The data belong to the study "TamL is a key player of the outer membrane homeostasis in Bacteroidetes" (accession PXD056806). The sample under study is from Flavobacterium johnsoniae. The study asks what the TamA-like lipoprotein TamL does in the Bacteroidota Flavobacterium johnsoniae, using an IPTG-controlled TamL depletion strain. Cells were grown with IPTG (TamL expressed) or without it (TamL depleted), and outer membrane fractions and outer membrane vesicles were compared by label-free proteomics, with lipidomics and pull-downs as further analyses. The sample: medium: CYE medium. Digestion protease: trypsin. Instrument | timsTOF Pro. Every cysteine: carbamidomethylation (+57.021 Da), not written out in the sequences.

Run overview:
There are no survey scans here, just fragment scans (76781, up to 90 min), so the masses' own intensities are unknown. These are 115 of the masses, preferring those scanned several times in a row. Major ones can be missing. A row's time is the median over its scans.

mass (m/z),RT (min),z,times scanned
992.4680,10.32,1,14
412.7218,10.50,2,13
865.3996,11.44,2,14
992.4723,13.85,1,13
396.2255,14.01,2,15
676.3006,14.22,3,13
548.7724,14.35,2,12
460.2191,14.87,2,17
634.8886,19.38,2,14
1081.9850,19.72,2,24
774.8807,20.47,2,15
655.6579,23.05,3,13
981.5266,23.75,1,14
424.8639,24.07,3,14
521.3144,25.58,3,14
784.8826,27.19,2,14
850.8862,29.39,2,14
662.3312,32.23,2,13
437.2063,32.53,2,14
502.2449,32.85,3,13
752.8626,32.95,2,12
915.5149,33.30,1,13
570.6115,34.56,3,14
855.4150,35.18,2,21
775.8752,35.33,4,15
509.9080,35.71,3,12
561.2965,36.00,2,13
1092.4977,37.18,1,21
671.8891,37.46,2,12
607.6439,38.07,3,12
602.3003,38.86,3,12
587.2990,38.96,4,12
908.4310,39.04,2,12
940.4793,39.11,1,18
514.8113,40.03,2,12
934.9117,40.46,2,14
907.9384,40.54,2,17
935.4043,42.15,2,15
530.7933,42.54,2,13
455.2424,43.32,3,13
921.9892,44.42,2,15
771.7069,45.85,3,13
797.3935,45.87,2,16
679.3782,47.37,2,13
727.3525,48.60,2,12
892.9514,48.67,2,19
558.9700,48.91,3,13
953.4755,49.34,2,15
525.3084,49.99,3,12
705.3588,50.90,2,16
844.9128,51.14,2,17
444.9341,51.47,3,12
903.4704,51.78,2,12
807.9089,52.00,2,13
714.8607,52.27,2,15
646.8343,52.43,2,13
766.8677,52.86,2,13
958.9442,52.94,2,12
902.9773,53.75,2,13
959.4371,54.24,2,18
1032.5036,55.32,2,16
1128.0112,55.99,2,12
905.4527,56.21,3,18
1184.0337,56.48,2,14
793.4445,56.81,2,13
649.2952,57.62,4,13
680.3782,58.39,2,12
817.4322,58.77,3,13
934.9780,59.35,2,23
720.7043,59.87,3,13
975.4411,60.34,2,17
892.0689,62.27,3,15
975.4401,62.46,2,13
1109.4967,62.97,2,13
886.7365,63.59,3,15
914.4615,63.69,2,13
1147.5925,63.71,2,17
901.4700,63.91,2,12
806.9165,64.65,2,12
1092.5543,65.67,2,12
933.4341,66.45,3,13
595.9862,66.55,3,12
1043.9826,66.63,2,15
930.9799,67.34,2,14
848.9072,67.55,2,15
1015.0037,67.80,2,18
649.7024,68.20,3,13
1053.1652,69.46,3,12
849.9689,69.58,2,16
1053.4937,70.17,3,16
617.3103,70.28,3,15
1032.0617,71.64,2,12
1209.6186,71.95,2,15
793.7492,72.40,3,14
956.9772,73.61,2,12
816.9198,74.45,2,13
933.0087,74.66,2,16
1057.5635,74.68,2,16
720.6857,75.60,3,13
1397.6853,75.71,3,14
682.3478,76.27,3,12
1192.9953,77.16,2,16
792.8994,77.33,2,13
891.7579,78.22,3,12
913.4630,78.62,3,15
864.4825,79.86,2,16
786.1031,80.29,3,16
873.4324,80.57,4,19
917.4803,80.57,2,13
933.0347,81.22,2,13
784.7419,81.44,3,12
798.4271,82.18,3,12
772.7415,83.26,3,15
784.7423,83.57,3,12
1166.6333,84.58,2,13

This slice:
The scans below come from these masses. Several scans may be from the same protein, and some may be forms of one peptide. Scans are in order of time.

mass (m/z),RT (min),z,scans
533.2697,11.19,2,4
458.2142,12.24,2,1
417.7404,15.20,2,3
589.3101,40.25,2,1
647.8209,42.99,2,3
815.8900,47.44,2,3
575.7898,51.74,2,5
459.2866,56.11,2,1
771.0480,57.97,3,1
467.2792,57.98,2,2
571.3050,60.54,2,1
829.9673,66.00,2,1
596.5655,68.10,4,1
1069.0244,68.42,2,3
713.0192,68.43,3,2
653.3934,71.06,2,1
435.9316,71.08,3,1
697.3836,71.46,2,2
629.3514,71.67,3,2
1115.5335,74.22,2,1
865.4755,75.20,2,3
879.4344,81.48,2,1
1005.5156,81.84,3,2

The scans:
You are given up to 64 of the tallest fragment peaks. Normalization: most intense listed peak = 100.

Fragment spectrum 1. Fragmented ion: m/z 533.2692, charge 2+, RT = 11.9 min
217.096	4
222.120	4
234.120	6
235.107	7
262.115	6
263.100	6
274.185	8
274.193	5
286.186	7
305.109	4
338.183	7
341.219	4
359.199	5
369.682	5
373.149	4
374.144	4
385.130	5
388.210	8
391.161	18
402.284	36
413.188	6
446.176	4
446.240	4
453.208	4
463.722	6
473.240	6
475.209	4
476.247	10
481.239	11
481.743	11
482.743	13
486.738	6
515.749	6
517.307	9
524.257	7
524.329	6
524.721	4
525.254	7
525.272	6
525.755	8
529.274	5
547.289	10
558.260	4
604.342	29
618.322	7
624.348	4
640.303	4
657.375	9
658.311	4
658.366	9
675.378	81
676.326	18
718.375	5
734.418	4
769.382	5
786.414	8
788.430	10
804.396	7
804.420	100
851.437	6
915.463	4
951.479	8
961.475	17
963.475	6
First choice: NFEASDVRK, very strong, 99%
Protein: DNA topoisomerase (ATP-hydrolyzing) (SAMN05444388_105218, A0A1M5P320)
Peak labels: 402.284: y3 +VRK | 517.307: y4 +D | 604.342: y5 +S | 675.378: y6 +A | 804.420: y7 +E | 951.479: y8 +F | 476.247: y8++ | 262.115: b2 +NF | 391.161: b3 +E | 286.186: y2-NH3 | 657.375: y6-H2O | 786.414: y7-H2O | 373.149: b3-H2O | 234.120: a2 | 524.257: precursor-H2O++

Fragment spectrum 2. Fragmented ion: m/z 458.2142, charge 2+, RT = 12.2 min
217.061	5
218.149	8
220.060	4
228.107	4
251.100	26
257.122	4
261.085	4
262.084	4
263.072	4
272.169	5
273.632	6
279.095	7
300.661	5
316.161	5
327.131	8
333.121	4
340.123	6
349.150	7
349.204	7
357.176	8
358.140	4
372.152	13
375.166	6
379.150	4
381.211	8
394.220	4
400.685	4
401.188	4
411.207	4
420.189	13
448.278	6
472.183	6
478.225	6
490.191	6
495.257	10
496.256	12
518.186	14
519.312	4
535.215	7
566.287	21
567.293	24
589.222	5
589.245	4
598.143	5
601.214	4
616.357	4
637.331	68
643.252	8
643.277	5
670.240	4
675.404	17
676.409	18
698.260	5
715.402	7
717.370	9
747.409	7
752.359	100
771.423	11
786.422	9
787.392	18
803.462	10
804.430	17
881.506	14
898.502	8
First choice: YDAANYAK, very strong, 99%
Protein: RagB/SusD domain protein (Fjoh_4499, A5FBC2)
Peak labels: 218.149: y2 +AK | 381.211: y3 +Y | 495.257: y4 +N | 566.287: y5 +A | 637.331: y6 +A | 752.359: y7 +D | 279.095: b2 +YD | 535.215: b5 +AAN | 478.225: y4-NH3 | 261.085: b2-H2O | 518.186: b5-NH3 | 251.100: a2 | 257.122: internal AAN | 349.150: internal ANY | 372.152: internal DAAN | 420.189: internal AANY

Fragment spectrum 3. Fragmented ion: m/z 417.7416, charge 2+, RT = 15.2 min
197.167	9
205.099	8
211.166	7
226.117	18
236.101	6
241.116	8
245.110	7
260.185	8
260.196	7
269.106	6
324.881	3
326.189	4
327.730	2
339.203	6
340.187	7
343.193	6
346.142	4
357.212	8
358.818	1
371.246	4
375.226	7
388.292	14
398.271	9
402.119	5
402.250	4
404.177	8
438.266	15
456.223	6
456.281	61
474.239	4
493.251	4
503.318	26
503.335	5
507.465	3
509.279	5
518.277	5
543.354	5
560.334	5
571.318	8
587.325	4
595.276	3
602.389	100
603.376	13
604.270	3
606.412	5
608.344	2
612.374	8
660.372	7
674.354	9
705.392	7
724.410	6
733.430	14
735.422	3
First choice: TMVDKLK, very strong, 98%
Protein: RagB/SusD domain protein (Fjoh_4499, A5FBC2)
Peak labels: 260.196: y2 +LK | 388.292: y3 +K | 503.318: y4 +D | 602.389: y5 +V | 733.430: y6 +M | 205.099: a2 | 346.142: internal MVD | 357.212: internal DKL | 456.281: internal VDKL | 474.239: internal MVDK

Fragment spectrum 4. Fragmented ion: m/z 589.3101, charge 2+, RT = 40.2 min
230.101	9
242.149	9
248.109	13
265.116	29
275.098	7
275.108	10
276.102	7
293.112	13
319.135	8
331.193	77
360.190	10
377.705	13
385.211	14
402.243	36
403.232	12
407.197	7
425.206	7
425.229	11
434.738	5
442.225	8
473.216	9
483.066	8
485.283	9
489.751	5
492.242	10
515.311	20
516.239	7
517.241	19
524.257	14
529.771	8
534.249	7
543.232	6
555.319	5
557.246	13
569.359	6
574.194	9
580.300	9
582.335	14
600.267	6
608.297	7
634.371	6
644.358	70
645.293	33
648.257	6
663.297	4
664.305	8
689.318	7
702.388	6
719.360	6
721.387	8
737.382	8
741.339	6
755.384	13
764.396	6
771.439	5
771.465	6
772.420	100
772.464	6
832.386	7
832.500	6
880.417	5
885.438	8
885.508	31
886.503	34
First choice: EYLQEIAPSK, very strong, 99%
Protein: Ribonuclease G (SAMN05444388_101402, A0A1M5GG77)
Peak labels: 331.193: y3 +PSK | 515.311: y5 +IA | 644.358: y6 +E | 772.420: y7 +Q | 885.508: y8 +L | 293.112: b2 +EY | 534.249: b4 +LQ | 663.297: b5 +E | 385.211: y4-NH3 | 755.384: y7-NH3 | 377.705: y7-H2O++ | 434.738: y8-NH3++ | 275.098: b2-H2O | 516.239: b4-H2O | 645.293: b5-H2O | 265.116: a2 | 580.300: precursor-H2O++ | 242.149: internal LQ | 442.225: internal QEIA

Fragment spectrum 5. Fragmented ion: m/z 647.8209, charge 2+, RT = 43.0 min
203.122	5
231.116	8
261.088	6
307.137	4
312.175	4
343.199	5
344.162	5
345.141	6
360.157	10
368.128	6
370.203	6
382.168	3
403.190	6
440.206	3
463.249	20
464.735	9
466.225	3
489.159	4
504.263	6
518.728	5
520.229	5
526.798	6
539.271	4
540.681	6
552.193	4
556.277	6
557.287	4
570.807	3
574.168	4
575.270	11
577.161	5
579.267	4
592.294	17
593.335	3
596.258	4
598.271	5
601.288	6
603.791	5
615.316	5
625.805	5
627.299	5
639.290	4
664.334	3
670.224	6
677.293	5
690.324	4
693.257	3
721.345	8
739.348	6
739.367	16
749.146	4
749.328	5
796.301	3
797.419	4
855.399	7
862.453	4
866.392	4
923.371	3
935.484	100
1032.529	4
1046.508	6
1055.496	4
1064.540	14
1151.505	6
First choice: VMEPVFESQTK, very strong, 99%
Protein: DNA topoisomerase (ATP-hydrolyzing) (SAMN05444388_105218, A0A1M5P320)
Peak labels: 463.249: y4 | 592.294: y5 +E | 739.367: y6 +F | 935.484: y8 +PV | 1064.540: y9 +E | 231.116: b2 +VM | 360.157: b3 +E | 556.277: b5 +PV | 575.270: y5-NH3 | 721.345: y6-H2O | 1046.508: y9-H2O | 203.122: a2 | 261.088: internal ME | 345.141: internal ESQ

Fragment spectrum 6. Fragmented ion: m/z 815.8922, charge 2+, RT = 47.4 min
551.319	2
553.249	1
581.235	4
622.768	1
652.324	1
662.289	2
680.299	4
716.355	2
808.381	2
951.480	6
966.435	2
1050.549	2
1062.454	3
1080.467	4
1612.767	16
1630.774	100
First choice: EAGADHVGLDDYLQK, weak, 60%; or anything else, weak, 40%
Protein: Large ribosomal subunit protein uL1 (rplA, A5FIJ0), if the peptide is right
Peak labels: 551.319: y4 | 951.480: y8 | 1050.549: y9 +V | 581.235: b6 | 680.299: b7 +V | 1080.467: b11 | 662.289: b7-H2O | 1062.454: b11-H2O | 1630.774: precursor

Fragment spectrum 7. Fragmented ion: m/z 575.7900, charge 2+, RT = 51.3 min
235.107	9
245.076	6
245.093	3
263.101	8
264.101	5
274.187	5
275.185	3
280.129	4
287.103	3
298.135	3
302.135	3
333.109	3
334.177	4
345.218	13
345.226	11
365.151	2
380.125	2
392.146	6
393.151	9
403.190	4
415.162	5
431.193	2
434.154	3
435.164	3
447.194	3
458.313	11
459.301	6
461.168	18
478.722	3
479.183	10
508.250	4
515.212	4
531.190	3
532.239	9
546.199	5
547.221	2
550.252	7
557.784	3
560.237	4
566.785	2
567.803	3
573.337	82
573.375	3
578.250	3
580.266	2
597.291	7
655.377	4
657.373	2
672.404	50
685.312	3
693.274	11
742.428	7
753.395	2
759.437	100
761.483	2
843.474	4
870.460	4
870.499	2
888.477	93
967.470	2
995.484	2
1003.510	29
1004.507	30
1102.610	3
First choice: FDESVDIAVR, very strong, 99%
Protein: Large ribosomal subunit protein uL1 (rplA, A5FIJ0)
Peak labels: 274.187: y2 +VR | 345.226: y3 +A | 458.313: y4 +I | 573.337: y5 +D | 672.404: y6 +V | 759.437: y7 +S | 888.477: y8 +E | 1003.510: y9 +D | 263.101: b2 +FD | 392.146: b3 +E | 479.183: b4 +S | 578.250: b5 +V | 693.274: b6 +D | 655.377: y6-NH3 | 870.460: y8-H2O | 245.093: b2-H2O | 461.168: b4-H2O | 560.237: b5-H2O | 235.107: a2 | 550.252: a5 | 566.785: precursor-H2O++ | 245.076: internal DE | 302.135: internal SVD | 1004.507: y9 13C

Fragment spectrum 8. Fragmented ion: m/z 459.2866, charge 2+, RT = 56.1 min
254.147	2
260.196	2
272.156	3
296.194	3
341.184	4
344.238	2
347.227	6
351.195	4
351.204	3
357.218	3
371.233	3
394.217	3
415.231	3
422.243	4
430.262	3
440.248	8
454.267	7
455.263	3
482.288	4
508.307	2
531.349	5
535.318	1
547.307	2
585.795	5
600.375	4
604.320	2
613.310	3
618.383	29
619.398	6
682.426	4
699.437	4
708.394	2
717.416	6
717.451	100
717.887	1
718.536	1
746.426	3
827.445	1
First choice: SIVSAISIK, very strong, 99%
Protein: DNA topoisomerase (ATP-hydrolyzing) (SAMN05444388_105218, A0A1M5P320)
Peak labels: 260.196: y2 +IK | 347.227: y3 +S | 531.349: y5 +AI | 618.383: y6 +S | 717.451: y7 +V | 600.375: y6-H2O | 699.437: y7-H2O | 440.248: b5-H2O

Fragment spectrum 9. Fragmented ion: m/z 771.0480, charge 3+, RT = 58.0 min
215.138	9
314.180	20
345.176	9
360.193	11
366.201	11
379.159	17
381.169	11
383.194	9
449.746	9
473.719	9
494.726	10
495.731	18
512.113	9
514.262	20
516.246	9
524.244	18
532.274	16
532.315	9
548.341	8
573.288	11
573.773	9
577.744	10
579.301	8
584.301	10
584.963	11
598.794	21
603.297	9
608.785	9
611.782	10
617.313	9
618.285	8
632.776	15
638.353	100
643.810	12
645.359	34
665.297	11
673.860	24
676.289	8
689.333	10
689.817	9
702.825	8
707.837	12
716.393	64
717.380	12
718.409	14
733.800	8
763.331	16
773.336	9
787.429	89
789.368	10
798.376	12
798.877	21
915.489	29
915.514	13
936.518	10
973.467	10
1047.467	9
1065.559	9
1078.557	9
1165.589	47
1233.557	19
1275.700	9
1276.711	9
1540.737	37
First choice: YPGTEQSLNGVSYQAAIEAQGK, strong, 90%
Protein: RagB/SusD domain protein (Fjoh_4499, A5FBC2)
Peak labels: 532.274: y5 | 645.359: y6 +I | 716.393: y7 +A | 787.429: y8 +A | 915.489: y9 +Q | 1078.557: y10 +Y | 1165.589: y11 +S | 676.289: b6 | 763.331: b7 +S | 1047.467: b10 +LNG | 1233.557: b12 +VS | 514.262: y5-H2O | 314.180: y6-H2O++ | 379.159: internal SYQ

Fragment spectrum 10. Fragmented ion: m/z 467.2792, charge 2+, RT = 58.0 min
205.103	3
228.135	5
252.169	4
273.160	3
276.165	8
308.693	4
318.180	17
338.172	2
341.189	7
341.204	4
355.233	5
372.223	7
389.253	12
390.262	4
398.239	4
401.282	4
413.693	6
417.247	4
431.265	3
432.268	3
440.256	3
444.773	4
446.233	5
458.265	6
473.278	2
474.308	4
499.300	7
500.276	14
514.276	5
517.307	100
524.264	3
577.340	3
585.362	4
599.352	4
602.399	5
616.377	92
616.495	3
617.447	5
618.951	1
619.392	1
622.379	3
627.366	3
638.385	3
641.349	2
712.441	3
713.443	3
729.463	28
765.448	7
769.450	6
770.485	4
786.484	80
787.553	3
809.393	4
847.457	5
First choice: FGLVQITR, very strong, 99%
Protein: Ribonuclease G (SAMN05444388_101402, A0A1M5GG77)
Peak labels: 276.165: y2 +TR | 389.253: y3 +I | 517.307: y4 +Q | 616.377: y5 +V | 308.693: y5++ | 729.463: y6 +L | 786.484: y7 +G | 318.180: b3 +FGL | 417.247: b4 +V | 372.223: y3-NH3 | 499.300: y4-H2O | 500.276: y4-NH3 | 599.352: y5-NH3 | 712.441: y6-NH3 | 769.450: y7-NH3 | 458.265: precursor-H2O++ | 228.135: internal VQ | 398.239: internal GLVQ

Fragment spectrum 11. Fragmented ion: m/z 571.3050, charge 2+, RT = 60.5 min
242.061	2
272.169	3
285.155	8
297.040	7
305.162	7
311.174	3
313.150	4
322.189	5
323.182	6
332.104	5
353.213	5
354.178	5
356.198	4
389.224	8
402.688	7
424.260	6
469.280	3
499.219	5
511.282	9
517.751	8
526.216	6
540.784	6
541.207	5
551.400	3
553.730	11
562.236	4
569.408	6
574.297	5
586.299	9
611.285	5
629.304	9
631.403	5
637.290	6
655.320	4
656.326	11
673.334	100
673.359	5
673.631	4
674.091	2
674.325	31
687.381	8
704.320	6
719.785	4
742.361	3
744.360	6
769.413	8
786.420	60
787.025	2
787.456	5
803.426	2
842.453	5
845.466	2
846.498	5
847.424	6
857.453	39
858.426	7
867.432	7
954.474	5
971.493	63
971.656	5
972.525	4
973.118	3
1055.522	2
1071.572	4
First choice: AVNALSTYFR, very strong, 99%
Protein: DNA topoisomerase (ATP-hydrolyzing) (SAMN05444388_105218, A0A1M5P320)
Peak labels: 322.189: y2 +FR | 586.299: y4 +TY | 673.334: y5 +S | 786.420: y6 +L | 857.453: y7 +A | 971.493: y8 +N | 285.155: b3 +AVN | 356.198: b4 +A | 469.280: b5 +L | 305.162: y2-NH3 | 655.320: y5-H2O | 954.474: y8-NH3 | 499.219: internal STYF

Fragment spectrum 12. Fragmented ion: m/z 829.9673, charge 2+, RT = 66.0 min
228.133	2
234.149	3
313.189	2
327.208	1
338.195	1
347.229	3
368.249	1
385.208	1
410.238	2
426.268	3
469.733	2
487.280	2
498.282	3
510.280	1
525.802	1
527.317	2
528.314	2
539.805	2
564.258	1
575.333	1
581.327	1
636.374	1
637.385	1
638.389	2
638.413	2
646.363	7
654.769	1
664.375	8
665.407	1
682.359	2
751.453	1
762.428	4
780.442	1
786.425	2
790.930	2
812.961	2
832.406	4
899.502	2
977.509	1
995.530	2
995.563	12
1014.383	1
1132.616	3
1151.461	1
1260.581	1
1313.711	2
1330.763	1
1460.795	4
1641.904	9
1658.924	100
First choice: VVLNTHPFVAAYLSK, very strong, 99%
Protein: Ribonuclease G (SAMN05444388_101402, A0A1M5GG77)
Peak labels: 234.149: y2 +SK | 347.229: y3 +L | 581.327: y5 +AY | 995.563: y9 | 498.282: y9++ | 1132.616: y10 +H | 1460.795: y13 +LNT | 780.442: y14++ +V | 426.268: b4 | 527.317: b5 +T | 664.375: b6 +H | 539.805: b10++ | 575.333: b11++ +A | 646.363: b6-H2O | 1658.924: precursor

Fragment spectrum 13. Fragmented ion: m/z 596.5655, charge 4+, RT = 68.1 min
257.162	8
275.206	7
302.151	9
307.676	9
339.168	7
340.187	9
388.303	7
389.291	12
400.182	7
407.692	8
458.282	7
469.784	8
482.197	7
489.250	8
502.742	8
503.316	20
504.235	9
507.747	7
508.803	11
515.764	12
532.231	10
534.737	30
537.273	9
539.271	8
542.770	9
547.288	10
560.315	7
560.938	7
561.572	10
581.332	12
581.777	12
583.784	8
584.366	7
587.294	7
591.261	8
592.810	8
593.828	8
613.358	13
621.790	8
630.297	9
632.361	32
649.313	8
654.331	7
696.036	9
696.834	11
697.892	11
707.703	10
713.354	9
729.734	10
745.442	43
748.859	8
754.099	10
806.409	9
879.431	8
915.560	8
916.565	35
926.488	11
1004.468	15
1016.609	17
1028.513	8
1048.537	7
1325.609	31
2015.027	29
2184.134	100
First choice: VTPAYDSQKDVYTGLLEDLKK, strong, 90%
Protein: RagB/SusD domain protein (Fjoh_4499, A5FBC2)
Peak labels: 275.206: y2 +KK | 503.316: y4 +DL | 632.361: y5 +E | 745.442: y6 +L | 915.560: y8 +GL | 458.282: y8++ | 1016.609: y9 +T | 508.803: y9++ | 926.488: y16++ | 2015.027: y17 +Y | 696.036: y18+++ +A | 307.676: y5-H2O++ | 581.332: y10-H2O++

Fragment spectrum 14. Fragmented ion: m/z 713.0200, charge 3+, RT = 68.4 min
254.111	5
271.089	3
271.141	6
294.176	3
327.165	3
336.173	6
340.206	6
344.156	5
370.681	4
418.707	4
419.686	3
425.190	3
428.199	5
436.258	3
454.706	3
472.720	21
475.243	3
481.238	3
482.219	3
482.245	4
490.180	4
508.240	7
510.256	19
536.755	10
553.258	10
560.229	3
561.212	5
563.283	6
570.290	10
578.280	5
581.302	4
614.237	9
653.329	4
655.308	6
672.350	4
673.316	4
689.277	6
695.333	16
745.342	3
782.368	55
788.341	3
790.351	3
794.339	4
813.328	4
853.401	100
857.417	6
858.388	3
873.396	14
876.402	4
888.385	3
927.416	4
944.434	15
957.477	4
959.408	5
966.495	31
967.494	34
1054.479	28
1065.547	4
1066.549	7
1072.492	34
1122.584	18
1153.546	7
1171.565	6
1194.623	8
First choice: QAAIDATSDAAGVLASNADTFK, very strong, 99%
Protein: RagB/SusD domain protein (Fjoh_4499, A5FBC2)
Peak labels: 294.176: y2 +FK | 510.256: y4 +DT | 581.302: y5 +A | 695.333: y6 +N | 782.368: y7 +S | 853.401: y8 +A | 966.495: y9 +L | 1065.547: y10 +V | 1122.584: y11 +G | 271.141: b3 +QAA | 570.290: b6 +IDA | 873.396: b9 +TSD | 944.434: b10 +A | 1072.492: b12 +AG | 1171.565: b13 +V | 563.283: y5-H2O | 475.243: y9-NH3++ | 254.111: b3-NH3 | 481.238: b5-H2O | 482.219: b5-NH3 | 553.258: b6-NH3 | 653.329: b7-H2O | 927.416: b10-NH3 | 1054.479: b12-H2O | 1153.546: b13-H2O | 344.156: internal ASNA | 967.494: y9 13C

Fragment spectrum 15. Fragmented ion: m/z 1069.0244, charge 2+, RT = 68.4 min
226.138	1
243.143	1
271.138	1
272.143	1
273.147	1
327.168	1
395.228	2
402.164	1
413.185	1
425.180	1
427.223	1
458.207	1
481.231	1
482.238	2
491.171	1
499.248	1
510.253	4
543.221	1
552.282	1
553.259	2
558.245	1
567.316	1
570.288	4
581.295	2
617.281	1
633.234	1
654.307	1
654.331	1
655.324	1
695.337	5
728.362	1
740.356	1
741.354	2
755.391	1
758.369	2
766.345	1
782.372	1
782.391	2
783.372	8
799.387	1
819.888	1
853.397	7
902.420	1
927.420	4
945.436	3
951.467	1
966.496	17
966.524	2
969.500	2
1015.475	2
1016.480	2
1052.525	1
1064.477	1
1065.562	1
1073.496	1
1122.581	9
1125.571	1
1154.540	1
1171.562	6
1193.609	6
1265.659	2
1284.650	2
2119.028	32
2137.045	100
The same neutral mass as scan 14, at another charge and at about the same time. The peaks in common include scan 14's y4, y5, y6, y7, y8, y9, y10 and y11.
First choice: QAAIDATSDAAGVLASNADTFK, very strong, 99%
Protein: RagB/SusD domain protein (Fjoh_4499, A5FBC2)
Peak labels: 395.228: y3 +TFK | 510.253: y4 +D | 581.295: y5 +A | 695.337: y6 +N | 782.372: y7 +S | 853.397: y8 +A | 966.496: y9 +L | 1065.562: y10 +V | 1122.581: y11 +G | 1193.609: y12 +A | 819.888: y17++ | 271.138: b3 +QAA | 499.248: b5 +ID | 570.288: b6 +A | 758.369: b8 +TS | 1015.475: b11 +DAA | 1171.562: b13 +GV | 1284.650: b14 +L | 552.282: b6-H2O | 553.259: b6-NH3 | 654.307: b7-NH3 | 740.356: b8-H2O | 741.354: b8-NH3 | 927.420: b10-NH3 | 1154.540: b13-NH3 | 243.143: a3 | 2137.045: precursor | 402.164: internal NADT | 1016.480: b11 13C

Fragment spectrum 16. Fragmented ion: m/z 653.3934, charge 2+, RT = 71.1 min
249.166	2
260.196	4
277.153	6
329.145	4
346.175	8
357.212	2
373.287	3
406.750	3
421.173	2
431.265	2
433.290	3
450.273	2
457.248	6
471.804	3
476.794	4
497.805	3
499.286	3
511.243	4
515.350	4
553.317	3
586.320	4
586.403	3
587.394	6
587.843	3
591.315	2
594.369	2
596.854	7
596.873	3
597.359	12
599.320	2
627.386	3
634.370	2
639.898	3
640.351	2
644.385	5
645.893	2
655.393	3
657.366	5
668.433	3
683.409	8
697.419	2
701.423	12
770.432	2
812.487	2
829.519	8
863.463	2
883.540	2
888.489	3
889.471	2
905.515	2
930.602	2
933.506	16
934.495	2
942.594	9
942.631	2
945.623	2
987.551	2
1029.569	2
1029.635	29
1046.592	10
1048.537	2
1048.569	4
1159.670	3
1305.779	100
First choice: LYSLKDAAALLK, very strong, 99%
Protein: Large ribosomal subunit protein uL1 (rplA, A5FIJ0)
Peak labels: 260.196: y2 +LK | 373.287: y3 +L | 515.350: y5 +AA | 586.403: y6 +A | 701.423: y7 +D | 829.519: y8 +K | 942.594: y9 +L | 471.804: y9++ | 1029.635: y10 +S | 596.854: y11++ +Y | 277.153: b2 +LY | 933.506: b9 | 1046.592: b10 +L | 1159.670: b11 +L | 683.409: y7-H2O | 812.487: y8-NH3 | 406.750: y8-NH3++ | 587.843: y11-H2O++ | 346.175: b3-H2O | 1029.569: b10-NH3 | 905.515: a9 | 644.385: precursor-H2O++ | 1305.779: precursor | 329.145: internal DAAA | 357.212: internal LKD

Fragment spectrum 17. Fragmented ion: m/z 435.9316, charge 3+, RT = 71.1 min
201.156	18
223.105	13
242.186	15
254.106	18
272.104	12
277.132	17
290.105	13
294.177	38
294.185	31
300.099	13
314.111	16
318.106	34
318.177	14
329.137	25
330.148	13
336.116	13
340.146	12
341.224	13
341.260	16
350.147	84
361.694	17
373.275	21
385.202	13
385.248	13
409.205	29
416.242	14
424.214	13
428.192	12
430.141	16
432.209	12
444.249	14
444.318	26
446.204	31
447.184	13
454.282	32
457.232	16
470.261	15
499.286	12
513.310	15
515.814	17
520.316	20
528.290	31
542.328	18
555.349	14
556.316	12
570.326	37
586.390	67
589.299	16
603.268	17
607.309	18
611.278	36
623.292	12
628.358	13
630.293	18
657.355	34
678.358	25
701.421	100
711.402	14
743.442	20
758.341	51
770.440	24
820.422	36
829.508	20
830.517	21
The same neutral mass as scan 16, in a different charge state and at about the same time. Shared peaks include that scan's y6, y7 and y8.
First choice: LYSLKDAAALLK, strong, 90%
Protein: Large ribosomal subunit protein uL1 (rplA, A5FIJ0)
Peak labels: 373.275: y3 +LLK | 444.318: y4 +A | 586.390: y6 +AA | 701.421: y7 +D | 829.508: y8 +K | 242.186: y2-H2O | 294.185: b5-H2O++ | 830.517: y8 13C

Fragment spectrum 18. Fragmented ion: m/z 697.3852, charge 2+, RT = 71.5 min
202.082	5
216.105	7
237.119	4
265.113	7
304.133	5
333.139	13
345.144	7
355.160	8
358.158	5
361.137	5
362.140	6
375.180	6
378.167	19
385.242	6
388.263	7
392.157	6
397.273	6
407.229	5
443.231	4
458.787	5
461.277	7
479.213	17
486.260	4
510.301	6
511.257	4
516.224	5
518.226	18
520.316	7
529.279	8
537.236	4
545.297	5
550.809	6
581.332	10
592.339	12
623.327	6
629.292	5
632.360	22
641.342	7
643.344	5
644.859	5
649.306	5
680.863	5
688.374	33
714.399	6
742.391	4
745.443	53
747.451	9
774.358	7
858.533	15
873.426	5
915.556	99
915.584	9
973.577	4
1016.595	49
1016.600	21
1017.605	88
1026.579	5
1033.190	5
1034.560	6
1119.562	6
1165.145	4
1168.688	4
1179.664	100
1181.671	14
Relative to scan 13, the neutral mass is about 989.48 Da lighter. Recurring here: scan 13's y5, y6, y8 and y9.
First choice: DVYTGLLEDLKK, very strong, 99%
Protein: RagB/SusD domain protein (Fjoh_4499, A5FBC2)
Peak labels: 632.360: y5 | 745.443: y6 +L | 858.533: y7 +L | 915.556: y8 +G | 1016.600: y9 +T | 1179.664: y10 +Y | 378.167: b3 +DVY | 479.213: b4 +T | 1119.562: b10 | 581.332: y10-H2O++ | 518.226: b5-H2O | 873.426: b8-H2O | 688.374: precursor-H2O++ | 486.260: internal EDLK

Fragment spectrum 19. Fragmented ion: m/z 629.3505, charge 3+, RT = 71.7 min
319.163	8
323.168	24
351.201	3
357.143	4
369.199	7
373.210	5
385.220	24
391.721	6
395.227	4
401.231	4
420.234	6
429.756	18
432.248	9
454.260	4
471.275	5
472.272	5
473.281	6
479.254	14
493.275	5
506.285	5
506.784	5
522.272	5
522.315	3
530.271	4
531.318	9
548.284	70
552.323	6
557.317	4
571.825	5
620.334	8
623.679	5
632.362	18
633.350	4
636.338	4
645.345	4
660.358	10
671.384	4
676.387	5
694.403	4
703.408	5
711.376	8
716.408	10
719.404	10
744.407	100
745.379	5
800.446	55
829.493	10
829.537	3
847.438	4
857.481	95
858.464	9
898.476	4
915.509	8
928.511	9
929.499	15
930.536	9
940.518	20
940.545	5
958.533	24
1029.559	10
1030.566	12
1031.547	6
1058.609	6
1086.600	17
First choice: RLDYPVLTAGPATVLDGK, very strong, 99%
Protein: RagB/SusD domain protein (Fjoh_4499, A5FBC2)
Peak labels: 319.163: y3 +DGK | 432.248: y4 +L | 531.318: y5 +V | 632.362: y6 +T | 703.408: y7 +A | 800.446: y8 +P | 928.511: y10 +AG | 571.825: y12++ +LT | 385.220: b3 +RLD | 548.284: b4 +Y | 645.345: b5 +P | 323.168: b5++ | 744.407: b6 +V | 857.481: b7 +L | 958.533: b8 +T | 1029.559: b9 +A | 1086.600: b10 +G | 391.721: y8-H2O++ | 530.271: b4-H2O | 420.234: b7-H2O++ | 940.518: b8-H2O | 506.285: b9-H2O++ | 506.784: b9-NH3++ | 719.404: b14-NH3++ | 716.408: a6 | 829.493: a7 | 930.536: a8 | 623.679: precursor-NH3+++ | 1030.566: b9 13C

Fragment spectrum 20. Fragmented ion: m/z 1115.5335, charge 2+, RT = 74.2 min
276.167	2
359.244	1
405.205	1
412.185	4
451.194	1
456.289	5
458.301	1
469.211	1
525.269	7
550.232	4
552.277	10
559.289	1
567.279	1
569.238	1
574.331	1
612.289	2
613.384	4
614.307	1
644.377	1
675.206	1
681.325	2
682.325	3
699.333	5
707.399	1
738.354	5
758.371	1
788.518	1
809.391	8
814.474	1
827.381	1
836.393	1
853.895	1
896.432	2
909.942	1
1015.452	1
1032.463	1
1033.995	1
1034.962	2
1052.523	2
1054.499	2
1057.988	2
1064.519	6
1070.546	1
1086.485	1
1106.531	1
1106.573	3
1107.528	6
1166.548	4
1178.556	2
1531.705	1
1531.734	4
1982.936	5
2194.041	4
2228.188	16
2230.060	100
First choice: FTYISSPQQNPASAWFETR, very strong, 99%
Protein: RagB/SusD domain protein (Fjoh_4499, A5FBC2)
Peak labels: 276.167: y2 +TR | 405.205: y3 +E | 552.277: y4 +F | 738.354: y5 +W | 809.391: y6 +A | 896.432: y7 +S | 1064.519: y9 +PA | 1178.556: y10 +N | 1531.734: y13 +PQQ | 909.942: y16++ +ISS | 412.185: b3 +FTY | 525.269: b4 +I | 699.333: b6 +SS | 1052.523: b9 +PQQ | 1166.548: b10 +N | 681.325: b6-H2O | 1106.531: precursor-H2O++ | 2230.060: precursor

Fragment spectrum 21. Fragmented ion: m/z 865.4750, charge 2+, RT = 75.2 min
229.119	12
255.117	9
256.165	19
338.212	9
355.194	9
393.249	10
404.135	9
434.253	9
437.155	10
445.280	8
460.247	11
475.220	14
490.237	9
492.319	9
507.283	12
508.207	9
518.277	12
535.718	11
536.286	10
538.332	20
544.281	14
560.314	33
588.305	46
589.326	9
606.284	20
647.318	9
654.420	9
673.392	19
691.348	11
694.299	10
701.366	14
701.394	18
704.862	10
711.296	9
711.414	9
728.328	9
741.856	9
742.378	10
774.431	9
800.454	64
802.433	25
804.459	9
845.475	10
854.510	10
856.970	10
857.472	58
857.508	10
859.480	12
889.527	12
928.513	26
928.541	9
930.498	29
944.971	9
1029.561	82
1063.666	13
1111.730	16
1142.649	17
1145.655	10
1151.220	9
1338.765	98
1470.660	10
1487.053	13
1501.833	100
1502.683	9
Against scan 19, this peptide measures about 156.09 Da lighter. Recurring here: that scan's y8 and y10. Shifted by that mass: scan 19's b3 to 229.119 (b2 here), b6 to 588.305 (b5 here), b7 to 701.394 (b6 here), b8 to 802.433 (b7 here), b10 to 930.498 (b9 here).
First choice: LDYPVLTAGPATVLDGK, strong, 90%
Protein: RagB/SusD domain protein (Fjoh_4499, A5FBC2)
Peak labels: 800.454: y8 | 857.472: y9 +G | 928.513: y10 +A | 1029.561: y11 +T | 1142.649: y12 +L | 1338.765: y14 +PV | 1501.833: y15 +Y | 229.119: b2 +LD | 588.305: b5 +YPV | 701.394: b6 +L | 802.433: b7 +T | 930.498: b9 +AG | 560.314: a5 | 673.392: a6 | 856.970: precursor-NH3++ | 475.220: internal DYPV

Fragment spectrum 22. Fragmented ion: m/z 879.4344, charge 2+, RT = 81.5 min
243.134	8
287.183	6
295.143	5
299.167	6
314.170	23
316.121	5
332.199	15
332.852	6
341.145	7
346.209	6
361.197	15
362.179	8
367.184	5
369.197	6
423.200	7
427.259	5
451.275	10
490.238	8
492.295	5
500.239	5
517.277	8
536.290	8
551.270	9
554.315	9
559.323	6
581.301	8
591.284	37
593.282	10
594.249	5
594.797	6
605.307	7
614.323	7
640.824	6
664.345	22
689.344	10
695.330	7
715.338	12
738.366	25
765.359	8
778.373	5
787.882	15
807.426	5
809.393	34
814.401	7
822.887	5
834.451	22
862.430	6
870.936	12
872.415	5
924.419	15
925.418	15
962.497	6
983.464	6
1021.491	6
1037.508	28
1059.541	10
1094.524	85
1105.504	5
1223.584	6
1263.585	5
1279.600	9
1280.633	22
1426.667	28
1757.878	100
First choice: IAFFGQGLDAFTEWR, very strong, 99%
Protein: RagB/SusD domain protein (Fjoh_4499, A5FBC2)
Peak labels: 361.197: y2 +WR | 490.238: y3 +E | 591.284: y4 +T | 738.366: y5 +F | 809.393: y6 +A | 924.419: y7 +D | 1037.508: y8 +L | 1094.524: y9 +G | 1279.600: y11 +GQ | 1426.667: y12 +F | 822.887: y14++ +AF | 332.199: b3 +IAF | 536.290: b5 +FG | 664.345: b6 +Q | 834.451: b8 +GL | 778.373: y13-H2O++ | 870.936: precursor-NH3++ | 295.143: internal FF | 423.200: internal AFFG | 925.418: y7 13C

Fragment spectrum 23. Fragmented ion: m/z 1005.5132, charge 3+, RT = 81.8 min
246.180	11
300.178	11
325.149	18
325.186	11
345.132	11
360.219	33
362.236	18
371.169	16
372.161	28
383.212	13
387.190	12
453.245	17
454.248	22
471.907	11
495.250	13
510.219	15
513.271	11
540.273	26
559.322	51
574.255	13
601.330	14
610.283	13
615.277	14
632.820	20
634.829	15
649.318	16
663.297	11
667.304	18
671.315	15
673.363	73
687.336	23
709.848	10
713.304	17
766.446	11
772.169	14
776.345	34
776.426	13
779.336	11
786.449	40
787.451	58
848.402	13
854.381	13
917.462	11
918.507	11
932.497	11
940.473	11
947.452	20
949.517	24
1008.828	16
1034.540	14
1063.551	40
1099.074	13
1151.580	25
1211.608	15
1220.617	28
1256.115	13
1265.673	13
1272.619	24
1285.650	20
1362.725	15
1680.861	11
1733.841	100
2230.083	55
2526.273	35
First choice: NAITASFNQFGITDATVISNYLNQANVK, strong, 90%
Protein: RagB/SusD domain protein (Fjoh_4499, A5FBC2)
Peak labels: 246.180: y2 +VK | 360.219: y3 +N | 559.322: y5 +QA | 673.363: y6 +N | 786.449: y7 +L | 949.517: y8 +Y | 1063.551: y9 +N | 1362.725: y12 +VIS | 932.497: y17++ | 1034.540: y19++ +FG | 1272.619: y23++ | 947.452: b9 | 1220.617: y22-NH3++ | 2526.273: y23-H2O | 453.245: b5-H2O | 540.273: b6-H2O | 687.336: b7-H2O | 1733.841: b17-H2O | 387.190: internal GITD

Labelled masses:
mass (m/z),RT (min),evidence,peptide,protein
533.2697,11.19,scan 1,NFEASDVRK,DNA topoisomerase (ATP-hydrolyzing) (A0A1M5P320)
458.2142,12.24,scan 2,YDAANYAK,RagB/SusD domain protein (A5FBC2)
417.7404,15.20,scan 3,TMVDKLK,RagB/SusD domain protein (A5FBC2)
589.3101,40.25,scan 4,EYLQEIAPSK,Ribonuclease G (A0A1M5GG77)
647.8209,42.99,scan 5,VMEPVFESQTK,DNA topoisomerase (ATP-hydrolyzing) (A0A1M5P320)
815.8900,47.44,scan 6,EAGADHVGLDDYLQK (uncertain),"rplA, if the peptide is right"
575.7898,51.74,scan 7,FDESVDIAVR,rplA
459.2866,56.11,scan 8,SIVSAISIK,DNA topoisomerase (ATP-hydrolyzing) (A0A1M5P320)
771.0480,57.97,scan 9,YPGTEQSLNGVSYQAAIEAQGK,RagB/SusD domain protein (A5FBC2)
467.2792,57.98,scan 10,FGLVQITR,Ribonuclease G (A0A1M5GG77)
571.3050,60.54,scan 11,AVNALSTYFR,DNA topoisomerase (ATP-hydrolyzing) (A0A1M5P320)
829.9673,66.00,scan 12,VVLNTHPFVAAYLSK,Ribonuclease G (A0A1M5GG77)
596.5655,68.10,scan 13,VTPAYDSQKDVYTGLLEDLKK,RagB/SusD domain protein (A5FBC2)
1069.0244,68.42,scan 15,QAAIDATSDAAGVLASNADTFK,RagB/SusD domain protein (A5FBC2)
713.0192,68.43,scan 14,QAAIDATSDAAGVLASNADTFK,RagB/SusD domain protein (A5FBC2)
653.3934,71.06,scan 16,LYSLKDAAALLK,rplA
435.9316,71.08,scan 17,LYSLKDAAALLK,rplA
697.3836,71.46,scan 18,DVYTGLLEDLKK,RagB/SusD domain protein (A5FBC2)
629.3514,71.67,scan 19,RLDYPVLTAGPATVLDGK,RagB/SusD domain protein (A5FBC2)
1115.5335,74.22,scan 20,FTYISSPQQNPASAWFETR,RagB/SusD domain protein (A5FBC2)
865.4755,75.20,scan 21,LDYPVLTAGPATVLDGK,RagB/SusD domain protein (A5FBC2)
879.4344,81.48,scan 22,IAFFGQGLDAFTEWR,RagB/SusD domain protein (A5FBC2)
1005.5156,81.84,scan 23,NAITASFNQFGITDATVISNYLNQANVK,RagB/SusD domain protein (A5FBC2)

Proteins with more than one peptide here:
- Scans 1, 5, 8 and 11: 4 peptides of DNA topoisomerase (ATP-hydrolyzing) (SAMN05444388_105218, A0A1M5P320). These scans cover residues 119-128 and 286-314 of its 622 residues.
- Scans 2, 3, 9, 13, 14, 15, 18, 19, 20, 21, 22 and 23: 11 peptides of RagB/SusD domain protein (Fjoh_4499, A5FBC2). These scans cover residues 148-168, 218-258, 266-272, 359-394, 402-434 and 441-462 of its 474 residues.
- Scans 4, 10 and 12: 3 peptides of Ribonuclease G (SAMN05444388_101402, A0A1M5GG77). These scans cover residues 292-301, 433-440 and 487-501 of its 543 residues.
- Scans 7, 16 and 17: 2 peptides of Large ribosomal subunit protein uL1 (rplA, A5FIJ0). These scans cover residues 20-31 and 38-47 of its 229 residues. Scan 6 may belong here too.